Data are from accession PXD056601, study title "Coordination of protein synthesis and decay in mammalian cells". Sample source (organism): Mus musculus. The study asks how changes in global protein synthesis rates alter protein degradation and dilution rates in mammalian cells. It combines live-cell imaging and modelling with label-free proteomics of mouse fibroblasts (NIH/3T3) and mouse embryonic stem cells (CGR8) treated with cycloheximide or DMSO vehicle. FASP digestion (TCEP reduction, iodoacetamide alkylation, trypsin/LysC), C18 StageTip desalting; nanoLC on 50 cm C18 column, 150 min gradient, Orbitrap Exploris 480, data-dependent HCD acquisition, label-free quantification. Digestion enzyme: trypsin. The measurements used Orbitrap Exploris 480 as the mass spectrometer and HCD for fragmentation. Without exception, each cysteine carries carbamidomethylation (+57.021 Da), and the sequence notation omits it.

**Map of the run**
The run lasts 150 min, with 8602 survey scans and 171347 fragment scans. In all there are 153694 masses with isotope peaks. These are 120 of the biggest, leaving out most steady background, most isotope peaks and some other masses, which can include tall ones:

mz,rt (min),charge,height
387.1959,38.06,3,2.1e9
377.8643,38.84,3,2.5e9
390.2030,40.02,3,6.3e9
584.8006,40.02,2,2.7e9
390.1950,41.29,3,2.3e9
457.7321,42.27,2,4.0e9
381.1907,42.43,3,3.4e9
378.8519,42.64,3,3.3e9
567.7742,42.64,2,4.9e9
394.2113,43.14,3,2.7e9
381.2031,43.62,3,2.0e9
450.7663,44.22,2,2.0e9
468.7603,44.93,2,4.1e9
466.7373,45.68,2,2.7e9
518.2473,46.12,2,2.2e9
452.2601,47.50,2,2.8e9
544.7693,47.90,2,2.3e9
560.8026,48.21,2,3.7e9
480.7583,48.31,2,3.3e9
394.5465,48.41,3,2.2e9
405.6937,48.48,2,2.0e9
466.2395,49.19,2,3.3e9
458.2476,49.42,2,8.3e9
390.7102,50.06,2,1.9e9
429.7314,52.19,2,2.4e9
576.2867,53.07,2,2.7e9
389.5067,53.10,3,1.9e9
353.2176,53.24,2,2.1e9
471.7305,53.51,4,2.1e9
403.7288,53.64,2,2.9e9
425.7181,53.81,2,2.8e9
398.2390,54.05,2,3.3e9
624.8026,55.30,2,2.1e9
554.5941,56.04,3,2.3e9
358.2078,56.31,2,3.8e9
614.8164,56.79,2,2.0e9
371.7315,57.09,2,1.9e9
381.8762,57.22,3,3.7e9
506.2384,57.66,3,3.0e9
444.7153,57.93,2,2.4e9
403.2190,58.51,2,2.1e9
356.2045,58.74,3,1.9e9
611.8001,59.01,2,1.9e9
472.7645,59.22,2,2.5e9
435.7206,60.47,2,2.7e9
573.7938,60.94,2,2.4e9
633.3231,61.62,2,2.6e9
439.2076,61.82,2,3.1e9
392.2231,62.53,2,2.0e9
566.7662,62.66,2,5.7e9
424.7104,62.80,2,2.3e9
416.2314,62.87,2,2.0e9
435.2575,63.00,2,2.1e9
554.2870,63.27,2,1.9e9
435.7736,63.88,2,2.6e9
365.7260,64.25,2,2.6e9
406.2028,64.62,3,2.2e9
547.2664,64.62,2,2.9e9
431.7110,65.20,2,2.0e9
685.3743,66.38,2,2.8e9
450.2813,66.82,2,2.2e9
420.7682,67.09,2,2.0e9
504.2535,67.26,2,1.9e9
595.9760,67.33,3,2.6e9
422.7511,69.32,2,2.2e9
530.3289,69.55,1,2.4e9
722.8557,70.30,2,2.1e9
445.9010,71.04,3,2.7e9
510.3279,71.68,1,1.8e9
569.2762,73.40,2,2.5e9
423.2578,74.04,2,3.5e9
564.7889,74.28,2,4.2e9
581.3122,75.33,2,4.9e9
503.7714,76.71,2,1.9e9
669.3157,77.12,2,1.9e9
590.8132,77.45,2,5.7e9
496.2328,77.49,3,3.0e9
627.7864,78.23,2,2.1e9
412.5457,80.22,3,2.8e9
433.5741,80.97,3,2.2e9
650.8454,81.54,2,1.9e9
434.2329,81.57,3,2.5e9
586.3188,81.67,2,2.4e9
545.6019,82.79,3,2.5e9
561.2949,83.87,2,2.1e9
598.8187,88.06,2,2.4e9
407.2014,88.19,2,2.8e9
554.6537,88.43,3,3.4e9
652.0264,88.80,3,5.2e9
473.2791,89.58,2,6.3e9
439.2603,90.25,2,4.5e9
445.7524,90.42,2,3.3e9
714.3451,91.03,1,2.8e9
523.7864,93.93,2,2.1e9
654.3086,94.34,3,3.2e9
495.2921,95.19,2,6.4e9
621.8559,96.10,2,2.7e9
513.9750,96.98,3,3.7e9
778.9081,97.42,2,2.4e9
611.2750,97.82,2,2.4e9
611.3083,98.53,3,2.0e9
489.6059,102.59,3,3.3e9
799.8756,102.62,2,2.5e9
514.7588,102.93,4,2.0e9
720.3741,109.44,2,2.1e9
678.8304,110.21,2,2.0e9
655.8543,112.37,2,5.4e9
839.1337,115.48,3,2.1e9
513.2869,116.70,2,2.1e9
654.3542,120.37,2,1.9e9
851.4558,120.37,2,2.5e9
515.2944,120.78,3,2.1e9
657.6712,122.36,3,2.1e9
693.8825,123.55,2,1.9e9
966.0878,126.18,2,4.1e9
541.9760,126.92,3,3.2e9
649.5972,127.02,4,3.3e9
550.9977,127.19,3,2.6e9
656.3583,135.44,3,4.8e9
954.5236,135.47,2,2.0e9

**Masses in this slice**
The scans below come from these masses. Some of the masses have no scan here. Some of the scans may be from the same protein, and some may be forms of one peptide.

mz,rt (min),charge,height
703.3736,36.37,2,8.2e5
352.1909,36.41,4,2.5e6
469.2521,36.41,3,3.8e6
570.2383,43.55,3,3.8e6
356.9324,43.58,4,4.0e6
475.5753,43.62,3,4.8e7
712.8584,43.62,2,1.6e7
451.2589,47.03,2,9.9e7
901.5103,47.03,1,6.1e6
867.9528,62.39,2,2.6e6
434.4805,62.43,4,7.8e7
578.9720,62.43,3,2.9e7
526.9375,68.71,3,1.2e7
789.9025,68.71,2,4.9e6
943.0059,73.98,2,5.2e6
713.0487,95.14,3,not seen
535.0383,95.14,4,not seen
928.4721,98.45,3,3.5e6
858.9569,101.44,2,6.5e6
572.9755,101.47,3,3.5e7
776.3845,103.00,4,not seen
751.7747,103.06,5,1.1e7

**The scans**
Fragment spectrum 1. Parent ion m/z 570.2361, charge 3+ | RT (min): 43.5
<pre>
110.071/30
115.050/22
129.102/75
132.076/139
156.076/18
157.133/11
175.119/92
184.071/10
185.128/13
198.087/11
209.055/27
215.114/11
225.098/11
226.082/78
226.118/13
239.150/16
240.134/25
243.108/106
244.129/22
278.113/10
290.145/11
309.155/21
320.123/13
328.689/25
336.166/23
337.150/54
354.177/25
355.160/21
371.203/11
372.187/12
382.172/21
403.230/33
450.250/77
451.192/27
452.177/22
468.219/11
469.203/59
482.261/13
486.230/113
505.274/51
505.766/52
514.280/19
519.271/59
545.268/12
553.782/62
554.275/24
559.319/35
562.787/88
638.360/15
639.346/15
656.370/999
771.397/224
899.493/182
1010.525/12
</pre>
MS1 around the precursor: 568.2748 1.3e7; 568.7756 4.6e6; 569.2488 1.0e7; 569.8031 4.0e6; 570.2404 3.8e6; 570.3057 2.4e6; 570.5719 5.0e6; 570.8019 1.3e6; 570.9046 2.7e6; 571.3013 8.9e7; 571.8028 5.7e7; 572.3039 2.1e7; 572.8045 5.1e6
Proposed peptides: unknown

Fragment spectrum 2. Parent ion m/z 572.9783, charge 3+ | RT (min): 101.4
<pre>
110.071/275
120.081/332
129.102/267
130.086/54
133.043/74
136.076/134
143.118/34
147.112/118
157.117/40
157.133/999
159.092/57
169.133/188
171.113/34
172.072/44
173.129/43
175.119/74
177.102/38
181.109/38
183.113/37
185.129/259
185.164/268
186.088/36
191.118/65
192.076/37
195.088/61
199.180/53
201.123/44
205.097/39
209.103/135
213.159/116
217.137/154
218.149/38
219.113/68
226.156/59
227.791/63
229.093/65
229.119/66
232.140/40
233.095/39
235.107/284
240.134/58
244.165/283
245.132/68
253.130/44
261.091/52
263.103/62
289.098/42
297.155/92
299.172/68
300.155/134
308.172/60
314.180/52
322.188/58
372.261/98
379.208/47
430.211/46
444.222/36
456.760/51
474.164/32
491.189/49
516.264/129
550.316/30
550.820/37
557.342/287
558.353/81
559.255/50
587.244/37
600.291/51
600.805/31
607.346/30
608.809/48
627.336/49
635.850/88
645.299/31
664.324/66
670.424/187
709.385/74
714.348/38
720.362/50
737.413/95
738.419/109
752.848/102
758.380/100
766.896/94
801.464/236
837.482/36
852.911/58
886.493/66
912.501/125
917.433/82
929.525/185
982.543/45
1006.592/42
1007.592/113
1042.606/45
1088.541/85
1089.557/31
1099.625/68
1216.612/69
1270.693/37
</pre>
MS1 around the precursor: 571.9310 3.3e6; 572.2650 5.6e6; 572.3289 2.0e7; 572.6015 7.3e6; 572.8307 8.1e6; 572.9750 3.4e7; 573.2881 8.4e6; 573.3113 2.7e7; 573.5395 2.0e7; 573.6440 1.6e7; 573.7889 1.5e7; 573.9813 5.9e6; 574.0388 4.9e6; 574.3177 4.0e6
Proposed peptides:
1. ALDFGNGLQMLGQKPK: 0.90
Annotated peaks:
Imm-F 120.081
y1-18 129.102
y1-17 130.086
internal GL-28 143.118
y1 147.112
a2 157.133
internal GL 171.113
internal GN 172.072
internal FG-28 177.102
b2 185.129
internal GQ 186.088
internal LD-28 201.123
internal FG 205.097
internal ML-28 217.137
y2-18 226.156
internal GNG 229.093
internal LD 229.119
internal DF-28 235.107
y2 244.165
internal ML 245.132
internal DF 263.103
internal GLQ 299.172
b3 300.155
internal GQK 314.180
y3 372.261
internal GLQM 430.211
y10^2+ 550.316
y10^2+ isotope 550.820
y5 557.342
y11^2+ 607.346
y12-17^2+ 627.336
y12^2+ 635.850
y6 670.424
y13^2+ 709.385
y14-17^2+ 758.380
y14^2+ 766.896
y7 801.464
y8-17 912.501
y8 929.525
y9 1042.606
y10 1099.625
y12 1270.693
Looks chimeric with: VILMESLCQQSDKLEHFGR/4 at m/z 573.29, with y1 175.119, b2 213.159, y2 232.140, y3 379.208, y4 516.264, y7 886.493, y9 1088.541, y10 1216.612

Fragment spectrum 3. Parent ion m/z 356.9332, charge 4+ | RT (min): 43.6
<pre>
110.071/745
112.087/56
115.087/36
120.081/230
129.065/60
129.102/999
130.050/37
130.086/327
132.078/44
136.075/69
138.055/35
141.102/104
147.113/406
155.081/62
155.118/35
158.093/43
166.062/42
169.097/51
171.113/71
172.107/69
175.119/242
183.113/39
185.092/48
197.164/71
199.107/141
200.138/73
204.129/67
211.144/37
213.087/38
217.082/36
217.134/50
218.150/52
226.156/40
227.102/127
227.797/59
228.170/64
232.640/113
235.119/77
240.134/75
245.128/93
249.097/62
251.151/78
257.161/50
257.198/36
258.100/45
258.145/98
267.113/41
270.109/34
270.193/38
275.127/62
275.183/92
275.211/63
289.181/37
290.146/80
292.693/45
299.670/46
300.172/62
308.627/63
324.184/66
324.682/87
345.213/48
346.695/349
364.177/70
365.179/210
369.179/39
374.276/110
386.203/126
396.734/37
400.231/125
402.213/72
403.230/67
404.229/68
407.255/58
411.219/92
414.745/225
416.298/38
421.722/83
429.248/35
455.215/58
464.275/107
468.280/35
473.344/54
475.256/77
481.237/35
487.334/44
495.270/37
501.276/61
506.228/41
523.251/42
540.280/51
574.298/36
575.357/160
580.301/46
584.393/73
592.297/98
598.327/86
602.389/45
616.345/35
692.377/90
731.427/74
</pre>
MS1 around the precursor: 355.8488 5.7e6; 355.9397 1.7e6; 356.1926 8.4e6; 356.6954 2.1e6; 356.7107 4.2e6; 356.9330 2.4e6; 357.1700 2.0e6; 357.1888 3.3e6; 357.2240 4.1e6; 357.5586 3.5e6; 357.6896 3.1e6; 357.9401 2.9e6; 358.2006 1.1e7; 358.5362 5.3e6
Proposed peptides:
1. RLHGLDEEAEQK: 0.99
Annotated peaks:
Imm-H 110.071
Imm-R-17 112.087
y1-18 129.102
y1-17 130.086
y1 147.113
b3^2+ 204.129
b4^2+ 232.640
y2-18 257.161
y2-17 258.145
b2 270.193
b5^2+ 289.181
b6^2+ 346.695
y3-18 386.203
b7-18^2+ 402.213
b3 407.255
b7^2+ 411.219
b4 464.275
y4 475.256
b6 692.377
Looks chimeric with: KLPEEVVKK/3 at m/z 357.22, with y3 374.276, b4 468.280, y4 473.344, y5 602.389, y6 731.427

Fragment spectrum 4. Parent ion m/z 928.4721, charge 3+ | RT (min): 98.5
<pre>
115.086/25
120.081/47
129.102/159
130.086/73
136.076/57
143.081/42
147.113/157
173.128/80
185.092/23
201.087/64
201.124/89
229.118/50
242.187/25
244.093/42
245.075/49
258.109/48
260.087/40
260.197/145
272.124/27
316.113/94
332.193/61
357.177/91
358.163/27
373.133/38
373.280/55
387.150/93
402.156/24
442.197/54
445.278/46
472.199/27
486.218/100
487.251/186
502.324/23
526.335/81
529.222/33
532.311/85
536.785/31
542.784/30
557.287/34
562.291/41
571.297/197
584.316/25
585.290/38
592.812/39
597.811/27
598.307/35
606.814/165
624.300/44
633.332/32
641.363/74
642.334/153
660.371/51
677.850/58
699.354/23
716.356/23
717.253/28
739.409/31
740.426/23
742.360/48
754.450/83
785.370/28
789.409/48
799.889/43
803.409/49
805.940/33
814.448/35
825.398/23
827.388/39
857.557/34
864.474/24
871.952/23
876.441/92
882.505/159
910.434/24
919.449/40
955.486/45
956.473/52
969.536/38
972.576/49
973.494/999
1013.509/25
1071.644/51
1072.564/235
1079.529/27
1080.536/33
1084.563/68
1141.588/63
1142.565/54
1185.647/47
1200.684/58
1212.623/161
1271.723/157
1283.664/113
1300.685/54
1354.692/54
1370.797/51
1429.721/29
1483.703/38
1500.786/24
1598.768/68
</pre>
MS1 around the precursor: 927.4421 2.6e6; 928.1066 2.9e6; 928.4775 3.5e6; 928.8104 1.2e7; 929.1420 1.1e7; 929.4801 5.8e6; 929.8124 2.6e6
Proposed peptides:
1. KGLQVDLQSDGAAAEDIVPSEQSLGQK: 0.99
Annotated peaks:
internal AA-28 115.086
y1-18 129.102
y1-17 130.086
internal AA 143.081
y1 147.113
internal SL-28 173.128
internal PS 185.092
internal AE 201.087
internal SL 201.124
internal DGA 244.093
internal ED 245.075
internal EQ 258.109
internal SDG 260.087
internal AAE 272.124
internal AED 316.113
y3 332.193
internal EDI 358.163
internal AAED 387.150
y4 445.278
y9^2+ 487.251
b5 526.335
internal PSEQS 529.222
y5 532.311
y10^2+ 536.785
b10^2+ 542.784
b11-18^2+ 562.291
b11^2+ 571.297
y11-18^2+ 584.316
b12-18^2+ 597.811
b12-17^2+ 598.307
b12^2+ 606.814
b13-18^2+ 633.332
b6 641.363
b13^2+ 642.334
y6 660.371
b14^2+ 677.850
b7 754.450
y7 789.409
b16^2+ 799.889
y8 876.441
b8 882.505
y9-18 955.486
y9-17 956.473
b9 969.536
y9 973.494
y10 1072.564
b10 1084.563
b11 1141.588
y11 1185.647
b12 1212.623
b13 1283.664
y12 1300.685
b14 1354.692
y13 1429.721
b16 1598.768
Looks chimeric with: LDQEVAEVDKNIELLK/2 at m/z 928.50, with b2 229.118, y2 260.197, b3 357.177, y3 373.280, b4 486.218, y4 502.324, b5 585.290, b7 785.370, y8 972.576, y9 1071.644, y10 1200.684, y11 1271.723, y12 1370.797

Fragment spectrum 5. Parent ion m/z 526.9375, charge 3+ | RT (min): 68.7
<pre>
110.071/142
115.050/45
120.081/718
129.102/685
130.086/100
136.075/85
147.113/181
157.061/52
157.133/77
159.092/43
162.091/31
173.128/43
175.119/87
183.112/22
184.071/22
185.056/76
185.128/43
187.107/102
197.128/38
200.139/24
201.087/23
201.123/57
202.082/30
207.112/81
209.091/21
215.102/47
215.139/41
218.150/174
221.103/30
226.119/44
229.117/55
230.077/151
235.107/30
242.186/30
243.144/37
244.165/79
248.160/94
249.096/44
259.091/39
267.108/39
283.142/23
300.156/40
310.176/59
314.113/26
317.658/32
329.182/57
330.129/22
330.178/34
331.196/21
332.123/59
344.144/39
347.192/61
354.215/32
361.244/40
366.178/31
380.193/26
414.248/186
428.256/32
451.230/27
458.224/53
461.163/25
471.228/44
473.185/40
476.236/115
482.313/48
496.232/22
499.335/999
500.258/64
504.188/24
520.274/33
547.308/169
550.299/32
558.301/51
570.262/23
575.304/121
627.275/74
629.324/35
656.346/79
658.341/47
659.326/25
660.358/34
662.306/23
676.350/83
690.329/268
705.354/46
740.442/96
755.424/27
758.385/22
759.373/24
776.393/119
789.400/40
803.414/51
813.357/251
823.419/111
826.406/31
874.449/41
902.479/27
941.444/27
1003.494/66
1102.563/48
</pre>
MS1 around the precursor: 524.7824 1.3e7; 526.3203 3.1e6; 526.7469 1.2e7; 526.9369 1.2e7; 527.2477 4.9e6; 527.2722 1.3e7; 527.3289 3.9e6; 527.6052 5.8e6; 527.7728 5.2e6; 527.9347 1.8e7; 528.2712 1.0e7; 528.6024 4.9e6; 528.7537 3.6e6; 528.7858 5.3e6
Proposed peptides:
1. FSNKVEAIDVEEAK: 0.99
Annotated peaks:
Imm-F 120.081
y1-18 129.102
y1-17 130.086
y1 147.113
y2-18 200.139
y2-17 201.123
a2 207.112
y2 218.150
b2 235.107
internal VEA 300.156
y3-18 329.182
internal EEA 330.129
internal SNK 330.178
b3-17 332.123
internal DVE 344.144
y3 347.192
y4-18 458.224
internal DVEE 473.185
y4 476.236
b5-18 558.301
y5 575.304
y6 690.329
b6 705.354
b7-18 758.385
b7-17 759.373
b7 776.393
y7 803.414
y8 874.449
y9 1003.494
y10 1102.563
Looks chimeric with: AIHEVFEVGVTSHR/3 at m/z 527.61, with y1 175.119, b2 185.128, b4 451.230, y4 500.258, b5 550.299, y6 656.346, b7 826.406

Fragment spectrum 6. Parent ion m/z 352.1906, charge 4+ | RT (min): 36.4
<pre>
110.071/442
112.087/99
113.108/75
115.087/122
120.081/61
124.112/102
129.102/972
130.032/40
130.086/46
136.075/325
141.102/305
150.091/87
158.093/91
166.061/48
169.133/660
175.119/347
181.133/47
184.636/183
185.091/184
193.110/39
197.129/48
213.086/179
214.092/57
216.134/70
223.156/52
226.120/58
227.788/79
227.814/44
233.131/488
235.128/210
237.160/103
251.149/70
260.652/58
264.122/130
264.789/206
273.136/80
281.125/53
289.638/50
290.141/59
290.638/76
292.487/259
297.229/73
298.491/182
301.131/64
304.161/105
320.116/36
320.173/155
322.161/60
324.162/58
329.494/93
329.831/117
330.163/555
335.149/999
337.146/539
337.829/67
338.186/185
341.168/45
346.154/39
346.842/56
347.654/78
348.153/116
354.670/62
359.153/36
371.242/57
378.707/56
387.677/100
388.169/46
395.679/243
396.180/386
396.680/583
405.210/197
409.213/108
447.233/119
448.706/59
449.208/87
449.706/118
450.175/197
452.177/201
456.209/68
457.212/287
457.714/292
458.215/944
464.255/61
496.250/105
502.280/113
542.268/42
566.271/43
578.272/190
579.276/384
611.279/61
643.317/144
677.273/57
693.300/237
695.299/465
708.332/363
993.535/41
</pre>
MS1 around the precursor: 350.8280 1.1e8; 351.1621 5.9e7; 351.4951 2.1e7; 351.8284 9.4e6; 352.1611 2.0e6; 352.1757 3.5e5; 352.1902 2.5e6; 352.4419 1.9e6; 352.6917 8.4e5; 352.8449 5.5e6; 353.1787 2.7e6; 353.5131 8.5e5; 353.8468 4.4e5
Proposed peptides:
1. AKPVSSKPDSAYR: 0.90
Annotated peaks:
Imm-R-17 112.087
Imm-Y 136.075
y1-17 158.093
y1 175.119
y2-18 320.173
y2 338.186
y6-17^2+ 346.154
y6^2+ 354.670
y3 409.213
y4 496.250
y5 611.279
y6 708.332

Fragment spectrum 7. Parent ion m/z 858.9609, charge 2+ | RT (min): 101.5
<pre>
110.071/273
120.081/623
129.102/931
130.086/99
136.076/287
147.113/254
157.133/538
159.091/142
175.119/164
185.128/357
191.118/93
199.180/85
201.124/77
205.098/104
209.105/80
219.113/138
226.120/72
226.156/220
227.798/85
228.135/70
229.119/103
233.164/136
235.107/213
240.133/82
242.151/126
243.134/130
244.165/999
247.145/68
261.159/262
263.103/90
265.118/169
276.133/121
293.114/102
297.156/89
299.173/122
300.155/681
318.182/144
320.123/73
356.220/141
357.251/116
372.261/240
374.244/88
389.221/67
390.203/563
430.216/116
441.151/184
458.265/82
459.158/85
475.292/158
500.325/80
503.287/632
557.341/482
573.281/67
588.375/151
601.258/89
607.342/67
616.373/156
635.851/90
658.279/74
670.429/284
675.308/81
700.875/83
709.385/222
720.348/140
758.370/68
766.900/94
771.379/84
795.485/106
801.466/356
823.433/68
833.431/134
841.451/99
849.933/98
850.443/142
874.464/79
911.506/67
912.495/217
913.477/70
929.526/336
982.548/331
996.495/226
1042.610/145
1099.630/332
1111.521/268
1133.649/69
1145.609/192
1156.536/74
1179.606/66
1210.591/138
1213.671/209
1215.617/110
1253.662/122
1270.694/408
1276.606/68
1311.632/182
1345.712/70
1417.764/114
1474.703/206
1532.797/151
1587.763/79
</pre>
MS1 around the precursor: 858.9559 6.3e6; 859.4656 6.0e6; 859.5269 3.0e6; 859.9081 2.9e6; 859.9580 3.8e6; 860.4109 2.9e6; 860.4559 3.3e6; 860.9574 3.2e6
Same neutral mass as scan 2, at another charge and at about the same time. The peaks in common include that scan's y8, y9, y10, y11^2+, y12, y12^2+, y13^2+ and y14^2+.
Proposed peptides:
1. ALDFGNGLQMLGQKPK: 0.99
Annotated peaks:
Imm-F 120.081
y1-18 129.102
y1-17 130.086
y1 147.113
a2 157.133
b2 185.128
internal LD-28 201.124
internal FG 205.098
y2-18 226.156
internal LD 229.119
internal DF-28 235.107
internal LQ 242.151
y2 244.165
internal DF 263.103
internal GLQ 299.173
b3 300.155
internal DFG 320.123
y3 372.261
y4 500.325
y5 557.341
b6-17 601.258
y11^2+ 607.342
y12^2+ 635.851
b7-17 658.279
y6 670.429
b7 675.308
y13-17^2+ 700.875
y13^2+ 709.385
y14^2+ 766.900
y7 801.466
y15^2+ 823.433
precursor-17^2+ 850.443
y8-17 912.495
y8 929.526
y9 1042.610
y10 1099.630
y11 1213.671
y12-17 1253.662
y12 1270.694
y13 1417.764
y14 1532.797

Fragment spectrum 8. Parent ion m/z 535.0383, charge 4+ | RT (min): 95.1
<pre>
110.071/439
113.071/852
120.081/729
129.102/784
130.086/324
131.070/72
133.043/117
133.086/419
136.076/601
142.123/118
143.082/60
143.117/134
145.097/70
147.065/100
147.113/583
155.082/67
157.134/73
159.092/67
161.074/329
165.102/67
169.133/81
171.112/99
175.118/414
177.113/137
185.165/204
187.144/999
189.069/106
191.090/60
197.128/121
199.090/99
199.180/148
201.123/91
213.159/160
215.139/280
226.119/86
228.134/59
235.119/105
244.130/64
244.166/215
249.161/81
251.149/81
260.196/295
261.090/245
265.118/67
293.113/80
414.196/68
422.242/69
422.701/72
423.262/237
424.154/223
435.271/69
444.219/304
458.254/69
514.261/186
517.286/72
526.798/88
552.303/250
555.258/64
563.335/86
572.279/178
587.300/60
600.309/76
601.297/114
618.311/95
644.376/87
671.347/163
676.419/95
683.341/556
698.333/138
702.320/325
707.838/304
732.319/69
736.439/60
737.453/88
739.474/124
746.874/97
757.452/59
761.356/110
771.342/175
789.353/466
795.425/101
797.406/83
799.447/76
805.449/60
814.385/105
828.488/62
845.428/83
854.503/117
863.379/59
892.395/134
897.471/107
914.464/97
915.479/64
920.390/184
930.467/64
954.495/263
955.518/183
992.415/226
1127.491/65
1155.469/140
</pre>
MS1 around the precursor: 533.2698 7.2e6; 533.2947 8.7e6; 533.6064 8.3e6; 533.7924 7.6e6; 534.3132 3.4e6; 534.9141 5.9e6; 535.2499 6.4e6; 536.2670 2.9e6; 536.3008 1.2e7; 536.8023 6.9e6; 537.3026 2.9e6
Proposed peptides:
1. TIVLFAHNDLVDKVQPGDR: 0.90
Annotated peaks:
Imm-H 110.071
Imm-F 120.081
y1 175.118
a2 187.144
b2-18 197.128
b2 215.139
y4 444.219
y5-17 555.258
y5 572.279
y6 671.347
y13^2+ 746.874
y7 799.447
y8 914.464

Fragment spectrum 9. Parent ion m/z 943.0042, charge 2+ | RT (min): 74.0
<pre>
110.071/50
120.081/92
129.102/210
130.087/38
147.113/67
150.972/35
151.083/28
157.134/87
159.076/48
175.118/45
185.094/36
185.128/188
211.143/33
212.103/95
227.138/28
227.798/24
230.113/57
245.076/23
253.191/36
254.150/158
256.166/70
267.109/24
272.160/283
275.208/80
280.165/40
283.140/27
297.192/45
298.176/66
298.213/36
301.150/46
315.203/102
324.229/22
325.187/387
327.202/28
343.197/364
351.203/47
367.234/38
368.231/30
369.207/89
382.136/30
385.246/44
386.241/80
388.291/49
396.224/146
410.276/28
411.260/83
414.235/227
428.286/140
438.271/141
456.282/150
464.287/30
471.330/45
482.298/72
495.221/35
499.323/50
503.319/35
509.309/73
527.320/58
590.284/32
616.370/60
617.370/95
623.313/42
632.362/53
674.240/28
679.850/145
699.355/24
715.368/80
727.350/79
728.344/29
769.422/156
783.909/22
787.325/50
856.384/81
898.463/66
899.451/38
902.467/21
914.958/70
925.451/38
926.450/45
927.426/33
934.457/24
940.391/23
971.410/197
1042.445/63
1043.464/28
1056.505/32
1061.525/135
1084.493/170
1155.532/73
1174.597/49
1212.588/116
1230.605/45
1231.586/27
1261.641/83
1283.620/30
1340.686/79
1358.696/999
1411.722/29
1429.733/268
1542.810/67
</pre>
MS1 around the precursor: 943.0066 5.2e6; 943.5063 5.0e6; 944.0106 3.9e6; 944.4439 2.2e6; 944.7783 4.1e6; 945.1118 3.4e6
Proposed peptides:
1. LASALAPSIYEHEDIKK: 0.99
Annotated peaks:
Imm-H 110.071
y1-18 129.102
y1-17 130.087
y1 147.113
a2 157.134
internal AS 159.076
b2 185.128
internal ASA-18 212.103
internal ASA 230.113
internal ED 245.076
b3-18 254.150
internal ALA 256.166
internal EH 267.109
b3 272.160
y2 275.208
internal PSI-18 280.165
internal PSI 298.176
a4 315.203
b4-18 325.187
b4 343.197
internal HED 382.136
y3 388.291
a5 428.286
b5-18 438.271
b5 456.282
internal HEDI 495.221
a6 499.323
y4 503.319
b6-18 509.309
b6 527.320
internal PSIYE 590.284
y5 632.362
y11^2+ 679.850
y12^2+ 715.368
y6 769.422
y7 898.463
y8 1061.525
y10 1261.641
y11-18 1340.686
y11 1358.696
y12-18 1411.722
y12 1429.733
y13 1542.810

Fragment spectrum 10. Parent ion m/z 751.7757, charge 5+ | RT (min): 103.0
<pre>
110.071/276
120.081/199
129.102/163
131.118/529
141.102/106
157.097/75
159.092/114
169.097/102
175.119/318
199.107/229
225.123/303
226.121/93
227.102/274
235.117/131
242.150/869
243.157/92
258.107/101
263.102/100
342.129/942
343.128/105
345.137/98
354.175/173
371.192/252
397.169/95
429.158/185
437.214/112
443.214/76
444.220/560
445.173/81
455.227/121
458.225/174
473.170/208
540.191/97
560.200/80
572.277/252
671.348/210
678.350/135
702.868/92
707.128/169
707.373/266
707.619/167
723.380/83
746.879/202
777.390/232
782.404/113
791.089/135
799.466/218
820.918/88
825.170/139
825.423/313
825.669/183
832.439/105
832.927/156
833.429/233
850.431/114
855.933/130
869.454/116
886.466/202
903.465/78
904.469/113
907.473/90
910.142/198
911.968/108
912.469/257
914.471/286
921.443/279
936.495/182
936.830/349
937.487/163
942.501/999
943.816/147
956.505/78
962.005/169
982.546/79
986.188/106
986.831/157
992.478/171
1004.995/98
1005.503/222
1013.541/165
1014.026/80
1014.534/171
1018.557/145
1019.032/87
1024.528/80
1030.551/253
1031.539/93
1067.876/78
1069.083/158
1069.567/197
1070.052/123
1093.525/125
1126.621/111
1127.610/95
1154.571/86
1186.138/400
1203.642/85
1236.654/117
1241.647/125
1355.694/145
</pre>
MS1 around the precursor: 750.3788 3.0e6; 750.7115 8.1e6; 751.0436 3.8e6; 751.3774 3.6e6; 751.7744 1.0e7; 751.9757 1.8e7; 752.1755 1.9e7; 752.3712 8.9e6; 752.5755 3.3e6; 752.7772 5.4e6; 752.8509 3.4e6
Compared with scan 8, the neutral mass is about 1617.72 Da heavier. The peaks in common include that scan's y1, y4, y5, y6, y8 and y13^2+.
Proposed peptides:
1. LQESPEDMPAGQTPHTIVLFAHNDLVDKVQPGDR: 0.99
Annotated peaks:
Imm-H 110.071
Imm-F 120.081
internal PA-28 141.102
internal PA 169.097
y1 175.119
internal TP 199.107
b2-17 225.123
internal PE 227.102
internal PH 235.117
b2 242.150
internal QE 258.107
internal PED 342.129
internal PAGQ 354.175
b3 371.192
internal TPHT 437.214
internal DLVD 443.214
y4 444.220
internal PAGQT 455.227
b4 458.225
internal PEDM 473.170
y5 572.277
y6 671.348
y12^2+ 678.350
y13^2+ 746.879
y14^2+ 782.404
y21^3+ 791.089
y15^2+ 855.933
y24^3+ 886.466
y16-18^2+ 903.465
y25^3+ 910.142
y16^2+ 912.469
y8 914.471
y26^3+ 942.501
y17^2+ 962.005
y27^3+ 986.188
y9 1013.541
y18^2+ 1018.557
y28^3+ 1024.528
y19^2+ 1069.083
y10 1126.621
y21^2+ 1186.138
y22^2+ 1236.654
y11 1241.647
y12 1355.694

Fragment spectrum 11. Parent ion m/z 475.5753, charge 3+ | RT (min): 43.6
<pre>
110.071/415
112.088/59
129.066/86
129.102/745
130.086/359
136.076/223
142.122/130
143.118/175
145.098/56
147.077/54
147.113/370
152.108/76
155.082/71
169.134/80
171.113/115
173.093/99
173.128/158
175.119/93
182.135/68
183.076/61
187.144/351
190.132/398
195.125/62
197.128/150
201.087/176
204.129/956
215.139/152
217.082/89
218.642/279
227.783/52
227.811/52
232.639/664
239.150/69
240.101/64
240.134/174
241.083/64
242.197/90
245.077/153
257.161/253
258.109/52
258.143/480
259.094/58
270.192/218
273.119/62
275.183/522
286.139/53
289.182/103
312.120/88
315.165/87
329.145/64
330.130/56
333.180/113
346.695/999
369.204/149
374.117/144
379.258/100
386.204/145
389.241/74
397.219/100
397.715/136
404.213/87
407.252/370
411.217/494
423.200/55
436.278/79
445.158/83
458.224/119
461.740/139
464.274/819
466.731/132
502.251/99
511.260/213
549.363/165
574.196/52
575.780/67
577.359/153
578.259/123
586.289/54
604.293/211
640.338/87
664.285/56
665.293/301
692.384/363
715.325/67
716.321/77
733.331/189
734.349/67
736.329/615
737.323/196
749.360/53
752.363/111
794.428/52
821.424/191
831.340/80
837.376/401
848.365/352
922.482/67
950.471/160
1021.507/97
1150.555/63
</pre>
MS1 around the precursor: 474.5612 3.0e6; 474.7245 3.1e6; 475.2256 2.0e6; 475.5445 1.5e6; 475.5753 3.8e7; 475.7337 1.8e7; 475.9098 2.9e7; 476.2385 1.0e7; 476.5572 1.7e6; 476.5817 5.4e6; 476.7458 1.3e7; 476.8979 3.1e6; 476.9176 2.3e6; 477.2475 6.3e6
The same neutral mass as scan 3, in a different charge state and at about the same time. The peaks in common include that scan's b3^2+, b4, b4^2+, b5^2+, b6, b6^2+, b7^2+ and y1.
Proposed peptides:
1. RLHGLDEEAEQK: 0.99
Annotated peaks:
Imm-H 110.071
Imm-R-17 112.088
y1-18 129.102
y1-17 130.086
internal GL-28 143.118
y1 147.113
internal GL 171.113
internal EA-28 173.093
internal EA-18 183.076
b3-18^2+ 195.125
internal EA 201.087
b3^2+ 204.129
internal DE-28 217.082
b4^2+ 232.639
internal EE-18 241.083
a2 242.197
internal DE 245.077
y2-18 257.161
internal EQ 258.109
y2-17 258.143
internal EE 259.094
b2 270.192
internal GLD 286.139
b5^2+ 289.182
internal EEA-18 312.120
internal AEQ 329.145
internal EEA 330.130
b6^2+ 346.695
internal DEE 374.117
a3 379.258
y3-18 386.204
b3-18 389.241
y3 404.213
b3 407.252
b7^2+ 411.217
internal HGLD 423.200
a4 436.278
internal DEEA 445.158
y4-17 458.224
b4 464.274
b8-18^2+ 466.731
b9-18^2+ 502.251
b9^2+ 511.260
a5 549.363
b10^2+ 575.780
b5 577.359
y5-18 586.289
y5 604.293
b6 692.384
y6-18 715.325
y6 733.331
b7 821.424
y7-17 831.340
y7 848.365
b8 950.471
b9 1021.507
b10 1150.555

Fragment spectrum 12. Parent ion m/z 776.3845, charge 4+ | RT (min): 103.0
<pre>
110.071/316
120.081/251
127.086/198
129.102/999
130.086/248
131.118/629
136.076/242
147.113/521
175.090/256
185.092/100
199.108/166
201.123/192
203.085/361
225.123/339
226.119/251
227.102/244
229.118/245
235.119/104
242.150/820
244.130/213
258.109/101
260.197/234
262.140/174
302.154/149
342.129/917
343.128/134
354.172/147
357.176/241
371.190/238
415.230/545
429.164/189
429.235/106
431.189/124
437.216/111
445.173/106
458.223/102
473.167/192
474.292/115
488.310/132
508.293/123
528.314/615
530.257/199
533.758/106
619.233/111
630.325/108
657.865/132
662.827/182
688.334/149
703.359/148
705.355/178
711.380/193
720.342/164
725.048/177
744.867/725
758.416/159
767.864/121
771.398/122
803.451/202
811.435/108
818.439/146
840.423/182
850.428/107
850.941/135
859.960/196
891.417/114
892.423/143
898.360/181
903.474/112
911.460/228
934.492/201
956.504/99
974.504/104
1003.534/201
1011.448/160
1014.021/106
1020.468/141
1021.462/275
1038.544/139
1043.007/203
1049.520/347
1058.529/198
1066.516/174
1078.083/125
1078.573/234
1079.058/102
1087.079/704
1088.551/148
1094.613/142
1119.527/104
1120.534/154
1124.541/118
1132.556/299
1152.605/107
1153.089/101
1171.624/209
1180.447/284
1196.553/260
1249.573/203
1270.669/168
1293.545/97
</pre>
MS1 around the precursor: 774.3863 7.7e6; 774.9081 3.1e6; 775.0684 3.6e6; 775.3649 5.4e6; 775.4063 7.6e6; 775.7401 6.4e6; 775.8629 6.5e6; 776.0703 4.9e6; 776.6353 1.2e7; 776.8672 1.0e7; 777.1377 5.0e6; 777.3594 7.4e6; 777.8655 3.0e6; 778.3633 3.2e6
Compared with scan 10, this peptide measures about 652.33 Da lighter. Shared peaks include scan 10's b2, b3 and b4. Shifted by that mass, divided by the ion's charge: scan 10's y8 to 262.140 (y2 here), y10 to 474.292 (y4 here), y12 to 703.359 (y6 here), y21^2+ to 859.960 (y15^2+ here), y26^3+ to 725.048 (y20^3+ here).
Proposed peptides:
1. LQESPEDMPAGQTPHTIVLFAHNDLVDK: 0.99
Annotated peaks:
Imm-H 110.071
Imm-F 120.081
y1-18 129.102
y1-17 130.086
y1 147.113
b2-17 225.123
internal PAG 226.119
b2 242.150
y2-18 244.130
y2 262.140
internal PED 342.129
b3-17 354.172
b3 371.190
internal SPED 429.164
internal TPHT 437.216
b4 458.223
internal PEDM 473.167
y4 474.292
y6 703.359
y20^3+ 725.048
y14^2+ 811.435
y7 840.423
y15^2+ 859.960
y8 911.460
y17^2+ 974.504
y19^2+ 1038.544
y9 1058.529
y20-18^2+ 1078.083
y20-17^2+ 1078.573
y20^2+ 1087.079
y21^2+ 1152.605
y10 1171.624
y11 1270.669
Looks chimeric with: AMVEVEDFVDPNGK/2 at m/z 775.36, with b2 203.085, b3 302.154, y4 415.230, y5 530.257, y8 891.417, b9 1020.468, y10 1119.527

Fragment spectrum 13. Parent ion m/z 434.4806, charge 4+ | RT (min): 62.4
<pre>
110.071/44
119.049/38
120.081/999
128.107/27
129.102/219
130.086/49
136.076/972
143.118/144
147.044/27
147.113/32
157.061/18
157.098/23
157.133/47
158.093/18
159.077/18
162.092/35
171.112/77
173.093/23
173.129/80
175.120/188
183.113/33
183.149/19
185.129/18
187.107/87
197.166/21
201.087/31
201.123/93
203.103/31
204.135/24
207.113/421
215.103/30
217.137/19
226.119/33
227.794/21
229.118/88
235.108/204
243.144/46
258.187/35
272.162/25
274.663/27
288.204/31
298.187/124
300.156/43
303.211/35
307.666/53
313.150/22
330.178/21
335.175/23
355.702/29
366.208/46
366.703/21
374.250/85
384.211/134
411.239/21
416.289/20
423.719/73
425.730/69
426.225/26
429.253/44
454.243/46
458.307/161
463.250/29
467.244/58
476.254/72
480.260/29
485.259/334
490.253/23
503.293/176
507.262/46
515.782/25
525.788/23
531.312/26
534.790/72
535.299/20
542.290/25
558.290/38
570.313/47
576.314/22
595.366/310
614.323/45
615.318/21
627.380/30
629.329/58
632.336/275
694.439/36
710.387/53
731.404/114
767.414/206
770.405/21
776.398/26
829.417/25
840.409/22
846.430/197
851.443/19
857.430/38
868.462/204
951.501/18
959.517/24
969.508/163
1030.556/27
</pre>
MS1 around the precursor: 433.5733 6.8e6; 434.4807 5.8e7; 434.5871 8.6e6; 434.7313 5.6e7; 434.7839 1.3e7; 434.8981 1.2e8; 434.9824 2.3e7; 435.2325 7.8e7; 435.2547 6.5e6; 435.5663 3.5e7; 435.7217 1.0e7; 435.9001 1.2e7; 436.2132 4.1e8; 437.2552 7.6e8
Against scan 5, this peptide measures about 156.10 Da heavier. Shared peaks include scan 5's b2 and b7. Shifted by that mass: that scan's y1 to 303.211 (y2 here), y2 to 374.250 (y3 here), y3 to 503.293 (y4 here), y4 to 632.336 (y5 here), y5 to 731.404 (y6 here).
Proposed peptides:
1. FSNKVEAIDVEEAKR: 0.99
Annotated peaks:
Imm-F 120.081
y1-17 158.093
y1 175.120
a2 207.113
b2 235.108
y4-18^2+ 243.144
internal VEA 300.156
y2 303.211
y5-18^2+ 307.666
internal SNK 330.178
y6^2+ 366.208
y3 374.250
y7^2+ 423.719
y8^2+ 480.260
y4 503.293
y9-17^2+ 507.262
y9^2+ 515.782
b5 576.314
y5-18 614.323
y5 632.336
y6 731.404
b7 776.398
y7 846.430
y8 959.517
y9 1030.556

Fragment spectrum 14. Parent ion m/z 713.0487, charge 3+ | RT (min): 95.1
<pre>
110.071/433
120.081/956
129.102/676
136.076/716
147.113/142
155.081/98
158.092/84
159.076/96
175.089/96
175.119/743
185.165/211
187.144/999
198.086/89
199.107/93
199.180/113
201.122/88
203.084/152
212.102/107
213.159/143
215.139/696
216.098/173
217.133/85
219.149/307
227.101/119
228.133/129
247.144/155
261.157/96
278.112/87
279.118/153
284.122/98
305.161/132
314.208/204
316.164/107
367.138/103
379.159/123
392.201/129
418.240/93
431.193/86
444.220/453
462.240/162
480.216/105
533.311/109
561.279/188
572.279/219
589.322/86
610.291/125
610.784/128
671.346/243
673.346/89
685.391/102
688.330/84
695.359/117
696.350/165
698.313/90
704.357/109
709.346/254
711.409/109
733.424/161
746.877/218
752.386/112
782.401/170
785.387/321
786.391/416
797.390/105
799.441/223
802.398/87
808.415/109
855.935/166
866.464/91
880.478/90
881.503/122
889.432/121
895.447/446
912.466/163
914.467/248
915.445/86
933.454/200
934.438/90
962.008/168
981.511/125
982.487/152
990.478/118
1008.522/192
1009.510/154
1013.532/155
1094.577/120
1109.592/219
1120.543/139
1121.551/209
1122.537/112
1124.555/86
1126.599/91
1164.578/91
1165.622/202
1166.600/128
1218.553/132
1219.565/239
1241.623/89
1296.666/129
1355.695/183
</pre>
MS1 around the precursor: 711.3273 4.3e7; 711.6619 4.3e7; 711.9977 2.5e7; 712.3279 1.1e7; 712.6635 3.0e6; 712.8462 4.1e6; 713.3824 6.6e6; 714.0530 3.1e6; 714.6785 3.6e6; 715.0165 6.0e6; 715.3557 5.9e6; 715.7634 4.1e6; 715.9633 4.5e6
Same neutral mass as scan 8, at another charge and at about the same time. Recurring here: scan 8's b2, y1, y4, y5, y6, y7, y8 and y13^2+.
Proposed peptides:
1. TIVLFAHNDLVDKVQPGDR: 0.99
Annotated peaks:
Imm-H 110.071
Imm-F 120.081
y1-17 158.092
y1 175.119
a2 187.144
b2 215.139
b3 314.208
internal HND 367.138
y4 444.220
internal HNDL 480.216
y5 572.279
y6 671.346
y13^2+ 746.877
y14^2+ 782.401
y7 799.441
y15^2+ 855.935
y16^2+ 912.466
y8 914.467
y17^2+ 962.008
y9 1013.532
y10-17 1109.592
y12 1355.695

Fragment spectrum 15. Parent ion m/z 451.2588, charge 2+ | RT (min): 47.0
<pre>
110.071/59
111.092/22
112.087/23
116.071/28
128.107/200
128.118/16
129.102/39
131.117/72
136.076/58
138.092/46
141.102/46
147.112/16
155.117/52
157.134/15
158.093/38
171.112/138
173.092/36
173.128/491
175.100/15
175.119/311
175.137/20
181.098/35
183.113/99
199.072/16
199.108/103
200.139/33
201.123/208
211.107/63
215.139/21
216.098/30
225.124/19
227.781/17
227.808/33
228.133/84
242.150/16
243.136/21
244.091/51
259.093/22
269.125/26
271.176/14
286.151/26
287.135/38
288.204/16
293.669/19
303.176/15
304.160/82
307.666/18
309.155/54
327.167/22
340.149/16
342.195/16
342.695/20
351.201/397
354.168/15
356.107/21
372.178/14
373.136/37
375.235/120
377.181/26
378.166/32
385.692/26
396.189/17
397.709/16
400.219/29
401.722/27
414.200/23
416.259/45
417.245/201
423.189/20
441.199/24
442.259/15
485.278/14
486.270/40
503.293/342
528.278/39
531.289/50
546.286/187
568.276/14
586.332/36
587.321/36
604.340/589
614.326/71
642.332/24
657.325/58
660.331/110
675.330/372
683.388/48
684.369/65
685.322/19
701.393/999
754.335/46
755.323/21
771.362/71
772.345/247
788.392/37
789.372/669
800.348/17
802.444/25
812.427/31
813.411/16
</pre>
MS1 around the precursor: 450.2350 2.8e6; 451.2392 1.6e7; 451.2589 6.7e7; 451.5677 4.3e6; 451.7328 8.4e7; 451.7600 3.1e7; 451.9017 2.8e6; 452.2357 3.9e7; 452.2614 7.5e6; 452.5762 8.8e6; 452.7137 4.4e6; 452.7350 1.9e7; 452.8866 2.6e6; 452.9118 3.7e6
Proposed peptides:
1. VTPTQSLR: 0.99
Annotated peaks:
Imm-R-17 112.087
y1-17 158.093
internal TP-28 171.112
a2 173.128
y1 175.119
internal TP-18 181.098
b2-18 183.113
internal TP 199.108
b2 201.123
internal QS 216.098
y2-17 271.176
y2 288.204
y5-18^2+ 293.669
internal PTQ-18 309.155
internal PTQ 327.167
y6-18^2+ 342.195
y6^2+ 351.201
y3 375.235
y7^2+ 401.722
internal PTQS 414.200
y4-18 485.278
y4-17 486.270
y4 503.293
y5-18 586.332
y5 604.340
y6-18 683.388
y6-17 684.369
y6 701.393
y7 802.444

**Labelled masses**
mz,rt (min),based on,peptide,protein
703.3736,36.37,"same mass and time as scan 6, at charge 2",AKPVSSKPDSAYR,Acsl3
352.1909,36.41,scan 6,AKPVSSKPDSAYR,Acsl3
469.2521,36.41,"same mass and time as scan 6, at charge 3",AKPVSSKPDSAYR,Acsl3
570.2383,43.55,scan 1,no label,-
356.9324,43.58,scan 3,RLHGLDEEAEQK,Mcm4
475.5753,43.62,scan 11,RLHGLDEEAEQK,Mcm4
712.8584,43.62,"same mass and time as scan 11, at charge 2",RLHGLDEEAEQK,Mcm4
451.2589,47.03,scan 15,VTPTQSLR,Mcm4
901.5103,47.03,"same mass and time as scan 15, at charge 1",VTPTQSLR,Mcm4
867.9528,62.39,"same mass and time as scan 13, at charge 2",FSNKVEAIDVEEAKR,Mcm4
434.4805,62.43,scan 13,FSNKVEAIDVEEAKR,Mcm4
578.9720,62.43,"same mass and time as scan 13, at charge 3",FSNKVEAIDVEEAKR,Mcm4
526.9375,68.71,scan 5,FSNKVEAIDVEEAK,Mcm4
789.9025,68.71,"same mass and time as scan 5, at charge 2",FSNKVEAIDVEEAK,Mcm4
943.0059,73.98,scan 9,LASALAPSIYEHEDIKK,Mcm4
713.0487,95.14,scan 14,TIVLFAHNDLVDKVQPGDR,Mcm4
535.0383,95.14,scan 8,TIVLFAHNDLVDKVQPGDR,Mcm4
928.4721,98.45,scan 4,KGLQVDLQSDGAAAEDIVPSEQSLGQK,Mcm4
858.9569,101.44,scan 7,ALDFGNGLQMLGQKPK,Acsl3
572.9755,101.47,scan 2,ALDFGNGLQMLGQKPK,Acsl3
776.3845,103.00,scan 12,LQESPEDMPAGQTPHTIVLFAHNDLVDK,Mcm4
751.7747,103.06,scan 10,LQESPEDMPAGQTPHTIVLFAHNDLVDKVQPGDR,Mcm4

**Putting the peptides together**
- Scans 2, 6 and 7: 2 peptides of Fatty acid CoA ligase Acsl3 (Acsl3, Q9CZW4). These scans cover residues 57-69 and 144-159 of its 720 residues.
- Scans 3, 4, 5, 8, 9, 10, 11, 12, 13, 14 and 15: 9 peptides of DNA replication licensing factor MCM4 (Mcm4, P49717). These scans cover residues 18-25, 122-148, 353-386, 427-438, 461-477 and 748-762 of its 862 residues.